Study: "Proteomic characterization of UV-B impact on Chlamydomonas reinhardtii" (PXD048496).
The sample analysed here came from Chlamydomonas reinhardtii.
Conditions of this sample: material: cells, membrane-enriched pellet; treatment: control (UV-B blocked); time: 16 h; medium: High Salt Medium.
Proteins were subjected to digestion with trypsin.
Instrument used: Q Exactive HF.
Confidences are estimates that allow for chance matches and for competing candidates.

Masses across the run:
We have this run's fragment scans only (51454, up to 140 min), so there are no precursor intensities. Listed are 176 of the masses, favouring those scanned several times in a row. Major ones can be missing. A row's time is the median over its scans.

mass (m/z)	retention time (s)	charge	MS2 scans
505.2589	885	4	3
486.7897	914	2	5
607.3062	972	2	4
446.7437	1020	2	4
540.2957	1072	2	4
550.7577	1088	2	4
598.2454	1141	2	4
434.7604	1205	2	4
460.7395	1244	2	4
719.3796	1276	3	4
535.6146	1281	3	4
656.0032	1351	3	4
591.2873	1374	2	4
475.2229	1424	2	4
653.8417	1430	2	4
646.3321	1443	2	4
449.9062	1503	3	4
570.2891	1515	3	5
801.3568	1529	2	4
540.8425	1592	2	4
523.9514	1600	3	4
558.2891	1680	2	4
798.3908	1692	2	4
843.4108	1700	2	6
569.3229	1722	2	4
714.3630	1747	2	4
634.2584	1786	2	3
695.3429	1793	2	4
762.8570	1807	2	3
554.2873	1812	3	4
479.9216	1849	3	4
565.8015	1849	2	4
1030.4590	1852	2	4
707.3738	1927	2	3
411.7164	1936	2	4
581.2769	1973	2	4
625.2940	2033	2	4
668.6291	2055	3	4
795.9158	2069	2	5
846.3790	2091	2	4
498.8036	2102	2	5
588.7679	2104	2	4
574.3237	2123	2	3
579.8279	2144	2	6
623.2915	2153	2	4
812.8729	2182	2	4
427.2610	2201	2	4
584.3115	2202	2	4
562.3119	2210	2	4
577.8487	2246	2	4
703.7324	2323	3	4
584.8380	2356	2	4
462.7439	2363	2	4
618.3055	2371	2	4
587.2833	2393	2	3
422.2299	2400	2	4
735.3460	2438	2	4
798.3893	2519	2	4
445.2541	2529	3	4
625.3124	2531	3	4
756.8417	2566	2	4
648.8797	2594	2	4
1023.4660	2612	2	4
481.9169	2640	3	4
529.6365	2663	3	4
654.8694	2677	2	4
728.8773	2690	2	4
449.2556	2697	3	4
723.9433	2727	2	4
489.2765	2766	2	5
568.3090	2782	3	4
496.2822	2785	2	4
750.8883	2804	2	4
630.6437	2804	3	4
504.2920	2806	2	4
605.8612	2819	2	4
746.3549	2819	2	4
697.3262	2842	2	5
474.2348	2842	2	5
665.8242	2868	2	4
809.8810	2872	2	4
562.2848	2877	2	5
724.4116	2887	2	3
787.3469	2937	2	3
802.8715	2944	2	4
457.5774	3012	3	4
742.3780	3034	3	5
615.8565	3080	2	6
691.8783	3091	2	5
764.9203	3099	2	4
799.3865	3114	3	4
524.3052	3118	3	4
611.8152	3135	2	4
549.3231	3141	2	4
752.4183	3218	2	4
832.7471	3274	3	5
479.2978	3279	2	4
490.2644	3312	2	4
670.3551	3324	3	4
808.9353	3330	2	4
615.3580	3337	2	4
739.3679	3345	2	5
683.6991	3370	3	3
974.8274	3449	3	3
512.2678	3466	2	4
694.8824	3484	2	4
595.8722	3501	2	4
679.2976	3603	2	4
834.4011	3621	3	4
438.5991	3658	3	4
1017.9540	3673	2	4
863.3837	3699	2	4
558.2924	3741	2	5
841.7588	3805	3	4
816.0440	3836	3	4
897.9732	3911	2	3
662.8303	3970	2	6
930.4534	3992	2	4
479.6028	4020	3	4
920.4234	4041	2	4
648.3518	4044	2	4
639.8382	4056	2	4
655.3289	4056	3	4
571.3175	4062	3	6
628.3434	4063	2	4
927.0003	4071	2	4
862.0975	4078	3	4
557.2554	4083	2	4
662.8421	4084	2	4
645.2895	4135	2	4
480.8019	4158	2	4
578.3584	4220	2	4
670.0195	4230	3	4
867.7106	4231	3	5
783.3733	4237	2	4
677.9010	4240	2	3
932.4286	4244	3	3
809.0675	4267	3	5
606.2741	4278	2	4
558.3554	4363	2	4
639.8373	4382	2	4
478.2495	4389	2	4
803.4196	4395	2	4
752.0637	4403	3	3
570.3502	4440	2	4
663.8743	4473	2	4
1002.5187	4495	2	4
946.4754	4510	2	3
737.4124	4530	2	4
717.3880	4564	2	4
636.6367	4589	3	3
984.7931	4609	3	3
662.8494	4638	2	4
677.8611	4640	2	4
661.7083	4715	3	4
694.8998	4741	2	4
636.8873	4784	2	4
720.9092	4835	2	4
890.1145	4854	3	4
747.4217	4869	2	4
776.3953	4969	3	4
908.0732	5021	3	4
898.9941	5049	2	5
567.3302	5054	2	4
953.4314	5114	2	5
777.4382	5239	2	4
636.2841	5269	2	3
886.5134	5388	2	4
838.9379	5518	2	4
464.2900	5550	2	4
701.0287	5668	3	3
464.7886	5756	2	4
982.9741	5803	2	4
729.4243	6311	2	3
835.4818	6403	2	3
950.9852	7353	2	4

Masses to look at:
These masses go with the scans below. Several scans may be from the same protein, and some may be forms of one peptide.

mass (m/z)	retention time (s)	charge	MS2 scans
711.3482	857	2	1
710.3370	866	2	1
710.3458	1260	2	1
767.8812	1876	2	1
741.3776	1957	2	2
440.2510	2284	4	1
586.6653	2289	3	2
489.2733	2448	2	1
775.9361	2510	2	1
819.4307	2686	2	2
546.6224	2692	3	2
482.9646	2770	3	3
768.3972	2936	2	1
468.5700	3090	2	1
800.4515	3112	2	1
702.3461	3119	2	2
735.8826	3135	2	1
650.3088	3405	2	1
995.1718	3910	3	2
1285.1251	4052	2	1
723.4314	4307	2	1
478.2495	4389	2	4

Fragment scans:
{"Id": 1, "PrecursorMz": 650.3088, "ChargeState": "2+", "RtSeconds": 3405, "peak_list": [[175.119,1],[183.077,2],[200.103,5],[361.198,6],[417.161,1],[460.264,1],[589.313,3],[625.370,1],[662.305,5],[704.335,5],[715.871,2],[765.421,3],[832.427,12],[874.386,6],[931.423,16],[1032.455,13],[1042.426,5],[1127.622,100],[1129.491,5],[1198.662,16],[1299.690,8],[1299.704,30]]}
What each peak is: y1 at 175.119, y2 at 361.198, y4 at 662.305, y6 at 874.386, y8 at 1032.455
Call: GLPTGPDWDWR
P(correct): 99%
From: RRM domain-containing protein (CHLRE_02g101950v5, A0A2K3E2C0)

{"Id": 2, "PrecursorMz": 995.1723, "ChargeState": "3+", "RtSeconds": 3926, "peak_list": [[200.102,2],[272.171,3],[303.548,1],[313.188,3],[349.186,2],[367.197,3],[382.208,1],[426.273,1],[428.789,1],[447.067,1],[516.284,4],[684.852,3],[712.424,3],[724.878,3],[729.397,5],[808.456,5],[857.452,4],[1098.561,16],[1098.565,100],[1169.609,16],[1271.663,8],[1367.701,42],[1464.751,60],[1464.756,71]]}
What each peak is: b2 at 200.102, b3 at 313.188, int PPTA at 367.197, b4 at 426.273, y5 at 516.284, y7 at 729.397, b8-NH3 at 808.456, y8 at 857.452, y11 at 1098.565, y12 at 1169.609, y14 at 1367.701, y15 at 1464.756
Call: AQILANTILSGC[Carbamidomethyl]YNPPTAPGSQNVGNAVR
P(correct): 90%
From: FAS1 domain-containing protein (CHLRE_09g394200v5, A0A2K3DDA0)

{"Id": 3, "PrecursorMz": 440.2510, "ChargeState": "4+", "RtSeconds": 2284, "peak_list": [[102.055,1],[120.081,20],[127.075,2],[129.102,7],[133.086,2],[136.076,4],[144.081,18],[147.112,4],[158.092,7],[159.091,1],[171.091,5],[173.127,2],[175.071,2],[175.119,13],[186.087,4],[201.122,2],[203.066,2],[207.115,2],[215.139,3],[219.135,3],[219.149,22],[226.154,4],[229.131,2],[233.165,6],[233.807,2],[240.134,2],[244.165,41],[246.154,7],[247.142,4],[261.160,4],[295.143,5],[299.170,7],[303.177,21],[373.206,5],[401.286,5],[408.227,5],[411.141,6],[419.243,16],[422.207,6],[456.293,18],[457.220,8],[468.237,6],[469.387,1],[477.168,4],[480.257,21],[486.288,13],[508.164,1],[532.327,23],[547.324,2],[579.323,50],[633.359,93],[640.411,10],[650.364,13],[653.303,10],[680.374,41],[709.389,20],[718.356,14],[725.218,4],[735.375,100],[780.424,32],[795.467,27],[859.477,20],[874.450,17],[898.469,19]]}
What each peak is: imm(F) at 120.081, imm(Y) at 136.076, a2 at 158.092, y1 at 175.119, b2 at 186.087, y2-NH3 at 229.131, y2 at 246.154, b3 at 299.170, y3 at 303.177, b10^2 at 579.323, b7 at 874.450
Call: NAIFKYHVLAANLGAR
P(correct): 90%
From: FAS1 domain-containing protein (CHLRE_09g394200v5, A0A2K3DDA0)

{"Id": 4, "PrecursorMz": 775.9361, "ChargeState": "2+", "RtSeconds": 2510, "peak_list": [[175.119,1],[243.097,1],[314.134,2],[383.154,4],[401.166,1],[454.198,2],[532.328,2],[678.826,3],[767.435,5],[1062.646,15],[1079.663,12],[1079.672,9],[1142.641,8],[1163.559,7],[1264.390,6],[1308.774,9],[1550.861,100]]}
What each peak is: y1 at 175.119, b2 at 243.097, b3 at 314.134, b4-H2O at 383.154, b4 at 401.166, y10-NH3 at 1062.646, y10 at 1079.672, y13 at 1308.774, prec at 1550.861
Call: [Acetyl]-AEASAPPIAVSALRR
P(correct): 90%
From: RRM domain-containing protein (CHLRE_02g101950v5, A0A2K3E2C0)

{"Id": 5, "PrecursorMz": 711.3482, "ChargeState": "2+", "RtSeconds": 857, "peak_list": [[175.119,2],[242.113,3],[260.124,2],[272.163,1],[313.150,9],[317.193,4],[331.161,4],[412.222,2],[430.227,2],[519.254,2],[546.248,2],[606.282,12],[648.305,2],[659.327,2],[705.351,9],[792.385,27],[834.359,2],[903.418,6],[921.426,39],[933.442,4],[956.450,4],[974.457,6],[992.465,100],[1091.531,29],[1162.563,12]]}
What each peak is: y1 at 175.119, b3-H2O at 242.113, b3 at 260.124, int TAV at 272.163, b4-H2O at 313.150, y3 at 317.193, b4 at 331.161, b5-H2O at 412.222, b5 at 430.227, y5 at 519.254, y6 at 606.282, y7 at 705.351, y8 at 792.385, y9-H2O at 903.418, y9 at 921.426, y10-H2O at 974.457, y10 at 992.465, y11 at 1091.531, y12 at 1162.563
Call: SATAVAESVSSDAAR
P(correct): 99%
From: Peptidase M50 domain-containing protein (CHLRE_03g206929v5, A0A2K3DZR6)

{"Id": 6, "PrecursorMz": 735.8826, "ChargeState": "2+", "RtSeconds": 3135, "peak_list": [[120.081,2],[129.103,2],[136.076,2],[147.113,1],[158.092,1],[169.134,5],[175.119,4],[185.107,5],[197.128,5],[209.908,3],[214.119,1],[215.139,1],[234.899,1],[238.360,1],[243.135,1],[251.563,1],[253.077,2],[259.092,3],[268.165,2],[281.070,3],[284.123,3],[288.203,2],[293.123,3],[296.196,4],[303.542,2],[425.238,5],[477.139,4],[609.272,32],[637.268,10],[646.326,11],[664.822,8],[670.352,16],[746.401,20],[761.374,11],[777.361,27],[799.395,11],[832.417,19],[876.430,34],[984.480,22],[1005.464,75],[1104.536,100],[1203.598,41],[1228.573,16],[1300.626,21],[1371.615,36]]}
What each peak is: y1-NH3 at 158.092, int PV-CO at 169.134, y1 at 175.119, int PV at 197.128, int EL-CO at 215.139, int EL at 243.135, b3 at 268.165, y2 at 288.203, int PVV at 296.196, int PVVE at 425.238, y6 at 777.361, y7 at 876.430, y8 at 1005.464, y9 at 1104.536, y10 at 1203.598
Call: GLPVVEVC[Carbamidomethyl]EAELR
P(correct): 99%
From: RRM domain-containing protein (CHLRE_02g101950v5, A0A2K3E2C0)

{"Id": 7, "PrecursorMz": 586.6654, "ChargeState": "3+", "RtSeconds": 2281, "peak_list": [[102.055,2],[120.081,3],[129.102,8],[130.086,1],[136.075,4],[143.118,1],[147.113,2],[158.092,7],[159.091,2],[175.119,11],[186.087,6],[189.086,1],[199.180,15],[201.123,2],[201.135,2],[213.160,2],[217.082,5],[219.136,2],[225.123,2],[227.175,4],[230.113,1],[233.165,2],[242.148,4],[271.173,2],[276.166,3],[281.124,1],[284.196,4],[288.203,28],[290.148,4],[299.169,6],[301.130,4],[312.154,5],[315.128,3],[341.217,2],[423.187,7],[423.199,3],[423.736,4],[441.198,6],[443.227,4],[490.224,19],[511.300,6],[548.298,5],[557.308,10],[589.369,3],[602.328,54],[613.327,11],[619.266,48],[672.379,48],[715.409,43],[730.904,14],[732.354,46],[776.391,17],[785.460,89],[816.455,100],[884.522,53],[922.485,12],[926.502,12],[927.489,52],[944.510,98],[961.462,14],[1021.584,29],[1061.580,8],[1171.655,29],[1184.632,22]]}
Same neutral mass as scan 3, at another charge and at about the same time. The peaks in common include that scan's b2, b3 and y1.
What each peak is: imm(F) at 120.081, imm(Y) at 136.075, a2 at 158.092, y1 at 175.119, b2 at 186.087, int LGA at 242.148, a3 at 271.173, int VLA at 284.196, b3 at 299.169, y10^2 at 511.300, b5-NH3 at 557.308, y7 at 672.379, y8 at 785.460, y9 at 884.522, y10 at 1021.584, y11 at 1184.632
Call: NAIFKYHVLAANLGAR
P(correct): 99%
From: FAS1 domain-containing protein (CHLRE_09g394200v5, A0A2K3DDA0)
Probable co-eluting peptide: LIQTLAQDLR, charge 2, m/z 585.84; its peaks: b2 at 227.175, y2 at 288.203, y5 at 602.328, y6 at 715.409, y7 at 816.455, y8 at 944.510

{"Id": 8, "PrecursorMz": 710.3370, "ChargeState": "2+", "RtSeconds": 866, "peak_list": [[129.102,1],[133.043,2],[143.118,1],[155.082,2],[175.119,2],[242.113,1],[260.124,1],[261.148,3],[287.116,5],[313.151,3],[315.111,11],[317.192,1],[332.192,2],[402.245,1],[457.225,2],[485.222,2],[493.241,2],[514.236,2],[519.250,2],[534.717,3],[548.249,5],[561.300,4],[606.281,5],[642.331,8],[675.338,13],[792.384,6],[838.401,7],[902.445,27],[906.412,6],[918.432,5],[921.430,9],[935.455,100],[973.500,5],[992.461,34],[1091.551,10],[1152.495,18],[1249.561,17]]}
What each peak is: y1-H2O at 129.102, imm(C(cam)) at 133.043, a2 at 143.118, int PG at 155.082, int PGC[Carbamidomethyl] at 315.111, y4 at 332.192, a5 at 457.225, b5 at 485.222, y10^2 at 548.249, y6 at 561.300, y7 at 675.338, y8 at 838.401, y9-NH3 at 918.432, y9 at 935.455, y11 at 1152.495, y12 at 1249.561
Call: GLPGC[Carbamidomethyl]PYNTQAGGK
P(correct): 99%
From: FAS1 domain-containing protein (CHLRE_09g394200v5, A0A2K3DDA0)

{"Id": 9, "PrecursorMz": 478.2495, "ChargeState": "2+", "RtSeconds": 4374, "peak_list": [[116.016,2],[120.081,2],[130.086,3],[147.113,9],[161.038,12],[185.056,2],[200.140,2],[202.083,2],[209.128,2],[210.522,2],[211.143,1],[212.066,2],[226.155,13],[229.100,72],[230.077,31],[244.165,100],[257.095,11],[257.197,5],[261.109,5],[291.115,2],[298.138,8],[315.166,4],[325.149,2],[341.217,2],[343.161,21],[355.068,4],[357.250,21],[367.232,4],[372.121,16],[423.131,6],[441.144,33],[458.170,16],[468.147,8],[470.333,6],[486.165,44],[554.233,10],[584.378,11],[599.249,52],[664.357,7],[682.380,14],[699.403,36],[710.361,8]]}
What each peak is: a1 at 116.016, y1-NH3 at 130.086, y1 at 147.113, int DN-CO at 202.083, int LP at 211.143, y2-H2O at 226.155, a2 at 229.100, int DN at 230.077, y2 at 244.165, b2 at 257.095, int NLL at 341.217, int IDN at 343.161, y3 at 357.250, b3 at 372.121, a4 at 458.170, y4 at 470.333, b4 at 486.165, y5 at 584.378, b5 at 599.249, y6-NH3 at 682.380, y6 at 699.403
Call: C[Pyro-carbamidomethyl]IDNLLPK
P(correct): 75%
From: FAS1 domain-containing protein (CHLRE_09g394200v5, A0A2K3DDA0), if the peptide is right

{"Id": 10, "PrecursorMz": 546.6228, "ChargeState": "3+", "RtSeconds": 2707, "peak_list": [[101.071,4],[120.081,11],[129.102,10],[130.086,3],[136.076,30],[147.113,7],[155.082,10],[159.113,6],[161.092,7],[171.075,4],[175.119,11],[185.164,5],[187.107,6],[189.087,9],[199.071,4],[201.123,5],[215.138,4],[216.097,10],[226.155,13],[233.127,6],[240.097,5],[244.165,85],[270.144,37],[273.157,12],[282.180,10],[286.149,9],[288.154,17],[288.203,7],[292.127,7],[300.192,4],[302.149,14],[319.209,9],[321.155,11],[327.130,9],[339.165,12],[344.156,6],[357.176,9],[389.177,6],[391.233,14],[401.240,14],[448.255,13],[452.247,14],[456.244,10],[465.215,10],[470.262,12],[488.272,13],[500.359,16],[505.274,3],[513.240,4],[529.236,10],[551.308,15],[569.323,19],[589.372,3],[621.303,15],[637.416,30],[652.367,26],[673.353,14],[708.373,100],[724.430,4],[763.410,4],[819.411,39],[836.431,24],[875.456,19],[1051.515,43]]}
What each peak is: imm(Q) at 101.071, imm(F) at 120.081, y1-H2O at 129.102, y1-NH3 at 130.086, imm(Y) at 136.076, y1 at 147.113, int PG at 155.082, int SV-CO at 159.113, a2 at 161.092, b2-H2O at 171.075, int SV at 187.107, b2 at 189.087, int IS at 201.123, int SQ at 216.097, y2-H2O at 226.155, y2 at 244.165, b3-H2O at 270.144, y5^2 at 273.157, int SVI-H2O at 282.180, b3 at 288.154, int QY at 292.127, int SVI at 300.192, int PGF at 302.149, int SQQ at 344.156, y3 at 391.233, b4 at 401.240, y4 at 448.255, int YPGF at 465.215, b5-H2O at 470.262, b5 at 488.272, b6-H2O at 569.323, y6 at 708.373, y7-NH3 at 819.411, y7 at 836.431, y9 at 1051.515
Call: TSVISVSQQYPGFPK
P(correct): 99%
From: FAS1 domain-containing protein (CHLRE_09g394200v5, A0A2K3DDA0)

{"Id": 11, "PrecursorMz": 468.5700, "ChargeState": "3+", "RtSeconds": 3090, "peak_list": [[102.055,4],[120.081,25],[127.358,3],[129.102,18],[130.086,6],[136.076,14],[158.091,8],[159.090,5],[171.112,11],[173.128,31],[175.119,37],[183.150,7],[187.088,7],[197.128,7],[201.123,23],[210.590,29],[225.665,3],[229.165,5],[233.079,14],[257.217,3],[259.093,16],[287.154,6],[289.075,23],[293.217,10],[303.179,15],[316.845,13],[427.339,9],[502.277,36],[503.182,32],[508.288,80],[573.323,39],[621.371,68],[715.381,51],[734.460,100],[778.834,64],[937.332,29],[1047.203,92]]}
What each peak is: imm(E) at 102.055, y1-NH3 at 158.091, a2 at 173.128, y1 at 175.119, b2 at 201.123, y6^2 at 287.154, y5 at 502.277, y8 at 715.381
Call: SIEEMVAAANAAAR
P(correct): 90%
From: RRM domain-containing protein (CHLRE_02g101950v5, A0A2K3E2C0)

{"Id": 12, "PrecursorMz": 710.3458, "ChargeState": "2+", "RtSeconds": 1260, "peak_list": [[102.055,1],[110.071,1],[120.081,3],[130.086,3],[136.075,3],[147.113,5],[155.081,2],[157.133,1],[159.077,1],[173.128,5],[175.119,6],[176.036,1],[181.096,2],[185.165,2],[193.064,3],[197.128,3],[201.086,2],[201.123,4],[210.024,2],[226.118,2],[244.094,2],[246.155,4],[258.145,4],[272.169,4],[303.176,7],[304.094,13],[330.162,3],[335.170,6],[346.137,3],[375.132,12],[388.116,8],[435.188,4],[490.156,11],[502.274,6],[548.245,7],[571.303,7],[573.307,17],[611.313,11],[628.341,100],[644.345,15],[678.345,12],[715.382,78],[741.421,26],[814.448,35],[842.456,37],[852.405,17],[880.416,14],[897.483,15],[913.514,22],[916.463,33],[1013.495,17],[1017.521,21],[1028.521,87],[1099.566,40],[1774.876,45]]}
Compared with scan 11, the neutral mass is about 15.99 Da heavier. Shared peaks include that scan's b2, y1, y5 and y8.
What each peak is: imm(E) at 102.055, a2 at 173.128, y1 at 175.119, b2 at 201.123, y2 at 246.155, b3 at 330.162, y5 at 502.274, y6 at 573.307, y7 at 644.345, prec-CH4SO^2 at 678.345, y8 at 715.382, y9 at 814.448, y10-CH4SO at 897.483
Call: SIEEM[Oxidation]VAAANAAAR
P(correct): 99%
From: RRM domain-containing protein (CHLRE_02g101950v5, A0A2K3E2C0)

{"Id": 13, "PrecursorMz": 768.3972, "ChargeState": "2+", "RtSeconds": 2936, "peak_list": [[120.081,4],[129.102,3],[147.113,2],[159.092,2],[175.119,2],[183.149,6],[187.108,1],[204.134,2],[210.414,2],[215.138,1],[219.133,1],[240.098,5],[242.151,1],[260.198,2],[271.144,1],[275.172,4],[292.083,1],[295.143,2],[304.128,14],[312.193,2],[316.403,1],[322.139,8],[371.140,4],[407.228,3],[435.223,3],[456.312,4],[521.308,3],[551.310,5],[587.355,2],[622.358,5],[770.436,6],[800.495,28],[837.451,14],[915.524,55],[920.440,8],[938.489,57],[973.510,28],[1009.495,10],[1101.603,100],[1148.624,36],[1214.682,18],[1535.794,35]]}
What each peak is: imm(F) at 120.081, y1-H2O at 129.102, y1 at 147.113, y2-NH3 at 187.108, y2 at 204.134, b2-NH3 at 240.098, y3 at 275.172, int PIT at 312.193, b3-NH3 at 371.140, y5 at 521.308, y6 at 622.358, y8 at 837.451, y9 at 938.489, y11 at 1148.624, prec at 1535.794
Call: QQMPITSQTFVAGK
P(correct): 99%
From: FAS1 domain-containing protein (CHLRE_09g394200v5, A0A2K3DDA0)

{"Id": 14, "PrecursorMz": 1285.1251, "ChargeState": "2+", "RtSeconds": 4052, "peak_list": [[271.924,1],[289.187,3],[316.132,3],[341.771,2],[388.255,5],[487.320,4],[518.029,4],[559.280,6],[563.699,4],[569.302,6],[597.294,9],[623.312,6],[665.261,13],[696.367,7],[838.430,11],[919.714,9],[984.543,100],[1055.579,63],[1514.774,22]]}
What each peak is: y3 at 289.187, int PMS at 316.132, y4 at 388.255, y5 at 487.320, b6-H2O at 559.280, int PMSYAD at 665.261, y11 at 984.543, y12 at 1055.579, y16 at 1514.774
Call: IAFSGTPMSYADC[Carbamidomethyl]IAPTGGANVVAAK
P(correct): 60%
From: FAS1 domain-containing protein (CHLRE_09g394200v5, A0A2K3DDA0), if the peptide is right

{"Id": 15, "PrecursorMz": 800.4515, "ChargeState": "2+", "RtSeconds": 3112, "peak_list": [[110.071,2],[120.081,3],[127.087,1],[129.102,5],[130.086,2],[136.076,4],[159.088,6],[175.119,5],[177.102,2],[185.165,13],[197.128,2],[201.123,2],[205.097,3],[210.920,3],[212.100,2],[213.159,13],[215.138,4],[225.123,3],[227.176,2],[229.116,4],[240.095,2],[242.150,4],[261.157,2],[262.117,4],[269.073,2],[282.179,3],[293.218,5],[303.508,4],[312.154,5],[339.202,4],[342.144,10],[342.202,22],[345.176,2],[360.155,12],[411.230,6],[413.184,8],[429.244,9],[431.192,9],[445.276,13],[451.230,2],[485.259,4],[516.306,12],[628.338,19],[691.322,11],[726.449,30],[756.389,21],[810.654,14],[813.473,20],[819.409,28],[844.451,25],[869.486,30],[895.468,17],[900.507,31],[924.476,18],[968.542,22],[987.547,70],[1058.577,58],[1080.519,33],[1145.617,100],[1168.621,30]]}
What each peak is: y1-H2O at 129.102, y1-NH3 at 130.086, a2 at 185.165, int LS at 201.123, b2 at 213.159, int VE at 229.116, int LQ at 242.150, int PLA at 282.179, int PLAG at 339.202, b3 at 342.202, y4 at 445.276, y5 at 516.306, y7 at 726.449, y8 at 813.473, y9 at 900.507, y10 at 987.547, y11 at 1058.577, y12 at 1145.617
Call: LVELSASSSPLAGLQK
P(correct): 99%
From: Magnesium-protoporphyrin IX monomethyl ester [oxidative] cyclase 1, chloroplastic (CRD1, Q9LD46)

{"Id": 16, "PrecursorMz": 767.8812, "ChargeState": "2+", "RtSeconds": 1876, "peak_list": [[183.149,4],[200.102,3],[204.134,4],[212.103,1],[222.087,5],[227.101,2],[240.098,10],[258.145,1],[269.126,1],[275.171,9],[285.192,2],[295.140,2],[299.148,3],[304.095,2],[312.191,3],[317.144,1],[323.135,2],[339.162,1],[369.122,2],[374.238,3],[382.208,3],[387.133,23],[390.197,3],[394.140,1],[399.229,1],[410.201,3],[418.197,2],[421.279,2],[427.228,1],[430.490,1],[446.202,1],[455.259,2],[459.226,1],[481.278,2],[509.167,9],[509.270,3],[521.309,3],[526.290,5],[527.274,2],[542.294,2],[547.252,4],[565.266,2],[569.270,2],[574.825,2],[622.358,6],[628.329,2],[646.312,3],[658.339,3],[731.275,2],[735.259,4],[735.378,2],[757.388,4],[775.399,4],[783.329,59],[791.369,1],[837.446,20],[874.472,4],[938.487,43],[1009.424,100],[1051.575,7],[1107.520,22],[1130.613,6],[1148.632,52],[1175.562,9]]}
Compared with scan 13, the neutral mass is about 1.03 Da lighter. Recurring here: scan 13's y2, y3, y5, y6, y8, y9 and y11.
What each peak is: y2 at 204.134, a2 at 212.103, b2-H2O at 222.087, b2 at 240.098, y3-NH3 at 258.145, y3 at 275.171, int PIT at 312.191, int TSQ at 317.144, b3-CH4SO at 323.135, b3-H2O at 369.122, y4 at 374.238, b3 at 387.133, int M[Oxidation]PIT at 459.226, y5 at 521.309, y10^2 at 526.290, y11^2 at 574.825, y6 at 622.358, int PITSQT at 628.329, y8 at 837.446, y9 at 938.487, y10 at 1051.575, y11-H2O at 1130.613, y11 at 1148.632
Call: [Gln->pyro-Glu]-QQM[Oxidation]PITSQTFVAGK
P(correct): 99%
From: FAS1 domain-containing protein (CHLRE_09g394200v5, A0A2K3DDA0)

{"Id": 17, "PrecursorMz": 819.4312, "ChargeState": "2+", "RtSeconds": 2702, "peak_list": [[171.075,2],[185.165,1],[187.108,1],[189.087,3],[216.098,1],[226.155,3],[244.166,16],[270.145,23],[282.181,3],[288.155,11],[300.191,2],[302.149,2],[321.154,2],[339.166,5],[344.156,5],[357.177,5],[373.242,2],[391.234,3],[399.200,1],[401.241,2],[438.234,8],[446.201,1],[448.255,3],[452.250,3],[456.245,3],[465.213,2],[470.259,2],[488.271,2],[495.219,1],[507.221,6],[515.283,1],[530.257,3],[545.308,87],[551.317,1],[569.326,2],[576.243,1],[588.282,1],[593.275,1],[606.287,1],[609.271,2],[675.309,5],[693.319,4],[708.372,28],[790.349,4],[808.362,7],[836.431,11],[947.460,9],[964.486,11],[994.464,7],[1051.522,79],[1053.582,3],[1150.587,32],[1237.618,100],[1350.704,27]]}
The same neutral mass as scan 10, in a different charge state and at about the same time. The peaks in common include scan 10's b4, b5, y2, y3, y4, y6, y7 and y9.
What each peak is: b2-H2O at 171.075, int SV at 187.108, b2 at 189.087, int SQ at 216.098, y2-H2O at 226.155, y2 at 244.166, b3-H2O at 270.145, int SVI-H2O at 282.181, b3 at 288.155, int SVI at 300.191, int PGF at 302.149, int SQQ at 344.156, a4 at 373.242, y3 at 391.234, int PGFP at 399.200, b4 at 401.241, int QYPG at 446.201, y4 at 448.255, int YPGF at 465.213, b5-H2O at 470.259, b5 at 488.271, int SQQY at 507.221, y5 at 545.308, b6-H2O at 569.326, y6 at 708.372, y7 at 836.431, y8-NH3 at 947.460, y8 at 964.486, y9 at 1051.522, y10 at 1150.587, y11 at 1237.618, y12 at 1350.704
Call: TSVISVSQQYPGFPK
P(correct): 99%
From: FAS1 domain-containing protein (CHLRE_09g394200v5, A0A2K3DDA0)

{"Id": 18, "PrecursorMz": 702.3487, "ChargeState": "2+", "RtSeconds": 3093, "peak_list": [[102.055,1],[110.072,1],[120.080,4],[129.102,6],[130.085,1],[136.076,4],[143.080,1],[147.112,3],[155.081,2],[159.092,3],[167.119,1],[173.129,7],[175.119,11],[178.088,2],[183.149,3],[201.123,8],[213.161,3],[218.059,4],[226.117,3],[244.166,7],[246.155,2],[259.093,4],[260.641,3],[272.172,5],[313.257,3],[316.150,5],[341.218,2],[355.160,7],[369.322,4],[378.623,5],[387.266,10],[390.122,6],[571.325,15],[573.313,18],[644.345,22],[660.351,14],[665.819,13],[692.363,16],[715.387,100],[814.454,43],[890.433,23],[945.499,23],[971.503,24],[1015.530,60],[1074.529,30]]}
The same neutral mass as scan 11, in a different charge state and at about the same time. The peaks in common include scan 11's b2, y1 and y8.
What each peak is: imm(E) at 102.055, int AA at 143.080, a2 at 173.129, y1 at 175.119, b2 at 201.123, y2 at 246.155, int EE at 259.093, y6 at 573.313, y7 at 644.345, y8 at 715.387, y9 at 814.454, y10 at 945.499, y11 at 1074.529
Call: SIEEMVAAANAAAR
P(correct): 99%
From: RRM domain-containing protein (CHLRE_02g101950v5, A0A2K3E2C0)

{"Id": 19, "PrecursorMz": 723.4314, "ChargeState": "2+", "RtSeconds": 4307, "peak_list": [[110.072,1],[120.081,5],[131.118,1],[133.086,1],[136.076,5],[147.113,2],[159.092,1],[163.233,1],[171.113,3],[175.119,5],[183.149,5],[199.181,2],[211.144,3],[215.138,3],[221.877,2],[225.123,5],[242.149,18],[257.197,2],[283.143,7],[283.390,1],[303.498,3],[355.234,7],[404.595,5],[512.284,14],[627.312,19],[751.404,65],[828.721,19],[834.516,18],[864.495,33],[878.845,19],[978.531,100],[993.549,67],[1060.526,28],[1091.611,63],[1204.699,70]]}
What each peak is: imm(Y) at 136.076, int LG at 171.113, y1 at 175.119, b2-NH3 at 225.123, b2 at 242.149, b3 at 355.234, y7 at 751.404, y8 at 864.495, y9 at 978.531, y10 at 1091.611, y11 at 1204.699
Call: IQLLNLGGVYTVR
P(correct): 90%
From: FAS1 domain-containing protein (CHLRE_09g394200v5, A0A2K3DDA0)

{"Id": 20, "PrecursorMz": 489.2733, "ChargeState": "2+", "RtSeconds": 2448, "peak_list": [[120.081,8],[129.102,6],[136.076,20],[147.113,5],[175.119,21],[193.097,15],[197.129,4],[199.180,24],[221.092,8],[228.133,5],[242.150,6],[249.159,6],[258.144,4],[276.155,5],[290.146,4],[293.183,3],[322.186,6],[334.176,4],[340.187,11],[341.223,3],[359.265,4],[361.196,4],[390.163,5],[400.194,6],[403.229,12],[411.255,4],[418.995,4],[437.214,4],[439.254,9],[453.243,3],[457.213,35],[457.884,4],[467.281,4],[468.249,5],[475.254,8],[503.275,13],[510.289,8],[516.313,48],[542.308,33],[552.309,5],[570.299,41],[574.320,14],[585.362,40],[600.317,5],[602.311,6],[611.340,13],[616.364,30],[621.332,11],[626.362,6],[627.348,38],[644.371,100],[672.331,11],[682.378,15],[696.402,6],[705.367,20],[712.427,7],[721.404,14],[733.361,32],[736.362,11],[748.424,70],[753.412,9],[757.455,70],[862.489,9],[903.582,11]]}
What each peak is: imm(Y) at 136.076, y1 at 175.119, a2 at 193.097, b2 at 221.092, y2 at 290.146, b3 at 334.176, y3 at 403.229, y4 at 516.313, y5-H2O at 626.362, y5-NH3 at 627.348, y5 at 644.371, y6 at 757.455
Call: GYIQLLDR
P(correct): 99%
From: a variant or close relative of FAS1 domain-containing protein (CHLRE_09g394200v5, A0A2K3DDA0)
Probable co-eluting peptide: RQDGIYIINLEK, charge 3, m/z 487.94; its peaks: y1 at 147.113, y2 at 276.155, b3 at 400.194, b4 at 457.213, b5 at 570.299, y5 at 616.364, b6 at 733.361

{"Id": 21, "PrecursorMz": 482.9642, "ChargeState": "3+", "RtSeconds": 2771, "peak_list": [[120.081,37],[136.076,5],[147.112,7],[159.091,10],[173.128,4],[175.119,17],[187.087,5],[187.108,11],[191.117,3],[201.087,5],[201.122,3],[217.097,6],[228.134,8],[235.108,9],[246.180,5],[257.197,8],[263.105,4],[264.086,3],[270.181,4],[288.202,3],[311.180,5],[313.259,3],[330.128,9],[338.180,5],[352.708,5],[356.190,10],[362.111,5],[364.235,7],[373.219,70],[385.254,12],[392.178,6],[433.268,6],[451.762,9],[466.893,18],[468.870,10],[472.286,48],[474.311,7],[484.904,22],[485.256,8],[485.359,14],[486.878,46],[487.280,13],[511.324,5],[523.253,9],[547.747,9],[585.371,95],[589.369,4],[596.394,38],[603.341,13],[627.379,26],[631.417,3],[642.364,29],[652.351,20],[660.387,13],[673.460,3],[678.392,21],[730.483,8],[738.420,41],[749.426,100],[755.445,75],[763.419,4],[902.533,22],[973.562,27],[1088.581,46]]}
What each peak is: y1 at 175.119, y4-NH3^2 at 228.134, int LHS at 338.180, y3-NH3 at 356.190, b3 at 364.235, y3 at 373.219, y7^2 at 385.254, y8-H2O^2 at 433.268, y4 at 472.286, y5 at 585.371, b6-H2O at 660.387, b6 at 678.392, b7 at 749.426
Call: ILHSINALLVPTR
P(correct): 99%
From: FAS1 domain-containing protein (CHLRE_09g394200v5, A0A2K3DDA0)

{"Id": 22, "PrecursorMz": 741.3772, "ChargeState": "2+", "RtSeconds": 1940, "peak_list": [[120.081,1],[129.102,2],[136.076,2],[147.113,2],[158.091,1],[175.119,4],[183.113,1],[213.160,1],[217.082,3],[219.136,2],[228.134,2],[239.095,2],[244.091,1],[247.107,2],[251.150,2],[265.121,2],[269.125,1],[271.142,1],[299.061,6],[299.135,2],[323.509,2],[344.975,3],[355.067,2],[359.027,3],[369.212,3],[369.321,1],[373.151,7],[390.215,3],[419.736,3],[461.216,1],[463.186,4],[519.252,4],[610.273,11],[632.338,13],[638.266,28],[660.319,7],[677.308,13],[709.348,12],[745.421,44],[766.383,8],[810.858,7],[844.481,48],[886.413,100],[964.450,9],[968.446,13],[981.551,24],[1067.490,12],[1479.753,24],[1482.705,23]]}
What each peak is: imm(F) at 120.081, y1-NH3 at 158.091, y1 at 175.119, b3 at 373.151, y3 at 390.215, y4 at 519.252, a5 at 610.273, y5 at 632.338, b5 at 638.266, y6 at 745.421, y7 at 844.481, y8 at 981.551
Call: [Gln->pyro-Glu]-QFNQHVIIETNR
P(correct): 99%
From: Magnesium-protoporphyrin IX monomethyl ester [oxidative] cyclase 1, chloroplastic (CRD1, Q9LD46)

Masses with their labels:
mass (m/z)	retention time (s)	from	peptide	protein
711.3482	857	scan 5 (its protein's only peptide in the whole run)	SATAVAESVSSDAAR	Peptidase M50 domain-containing protein (A0A2K3DZR6) (rests on one peptide)
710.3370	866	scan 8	GLPGC[Carbamidomethyl]PYNTQAGGK	FAS1 domain-containing protein (A0A2K3DDA0)
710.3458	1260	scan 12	SIEEM[Oxidation]VAAANAAAR	RRM domain-containing protein (A0A2K3E2C0)
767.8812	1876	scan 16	[Gln->pyro-Glu]-QQM[Oxidation]PITSQTFVAGK	FAS1 domain-containing protein (A0A2K3DDA0)
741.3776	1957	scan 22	[Gln->pyro-Glu]-QFNQHVIIETNR	CRD1
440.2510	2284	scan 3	NAIFKYHVLAANLGAR	FAS1 domain-containing protein (A0A2K3DDA0)
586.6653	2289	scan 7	NAIFKYHVLAANLGAR	FAS1 domain-containing protein (A0A2K3DDA0)
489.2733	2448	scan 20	GYIQLLDR	a variant or close relative of FAS1 domain-containing protein (A0A2K3DDA0)
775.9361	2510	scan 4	[Acetyl]-AEASAPPIAVSALRR	RRM domain-containing protein (A0A2K3E2C0)
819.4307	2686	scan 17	TSVISVSQQYPGFPK	FAS1 domain-containing protein (A0A2K3DDA0)
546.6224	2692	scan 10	TSVISVSQQYPGFPK	FAS1 domain-containing protein (A0A2K3DDA0)
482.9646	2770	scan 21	ILHSINALLVPTR	FAS1 domain-containing protein (A0A2K3DDA0)
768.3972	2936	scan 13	QQMPITSQTFVAGK	FAS1 domain-containing protein (A0A2K3DDA0)
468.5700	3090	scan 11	SIEEMVAAANAAAR	RRM domain-containing protein (A0A2K3E2C0)
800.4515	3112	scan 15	LVELSASSSPLAGLQK	CRD1
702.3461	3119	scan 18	SIEEMVAAANAAAR	RRM domain-containing protein (A0A2K3E2C0)
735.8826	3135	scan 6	GLPVVEVC[Carbamidomethyl]EAELR	RRM domain-containing protein (A0A2K3E2C0)
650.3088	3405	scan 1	GLPTGPDWDWR	RRM domain-containing protein (A0A2K3E2C0)
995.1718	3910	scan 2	AQILANTILSGC[Carbamidomethyl]YNPPTAPGSQNVGNAVR	FAS1 domain-containing protein (A0A2K3DDA0)
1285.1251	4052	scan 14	IAFSGTPMSYADC[Carbamidomethyl]IAPTGGANVVAAK (uncertain)	FAS1 domain-containing protein (A0A2K3DDA0), if the peptide is right
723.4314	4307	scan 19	IQLLNLGGVYTVR	FAS1 domain-containing protein (A0A2K3DDA0)
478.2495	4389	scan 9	C[Pyro-carbamidomethyl]IDNLLPK (uncertain)	FAS1 domain-containing protein (A0A2K3DDA0), if the peptide is right

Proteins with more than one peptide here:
- Scans 1, 4, 6, 11, 12 and 18: 4 peptides of RRM domain-containing protein (CHLRE_02g101950v5, A0A2K3E2C0). These scans cover residues 2-16, 30-43, 67-77 and 478-490 of its 824 residues.
- Scans 2, 3, 7, 8, 10, 13, 16, 17, 19, 20 and 21: 8 peptides of FAS1 domain-containing protein (CHLRE_09g394200v5, A0A2K3DDA0) or of its close relatives. Scans 9 and 14 may belong here too.
- Scans 15 and 22: 2 peptides of Magnesium-protoporphyrin IX monomethyl ester [oxidative] cyclase 1, chloroplastic (CRD1, Q9LD46). These scans cover residues 312-323 and 354-369 of its 407 residues.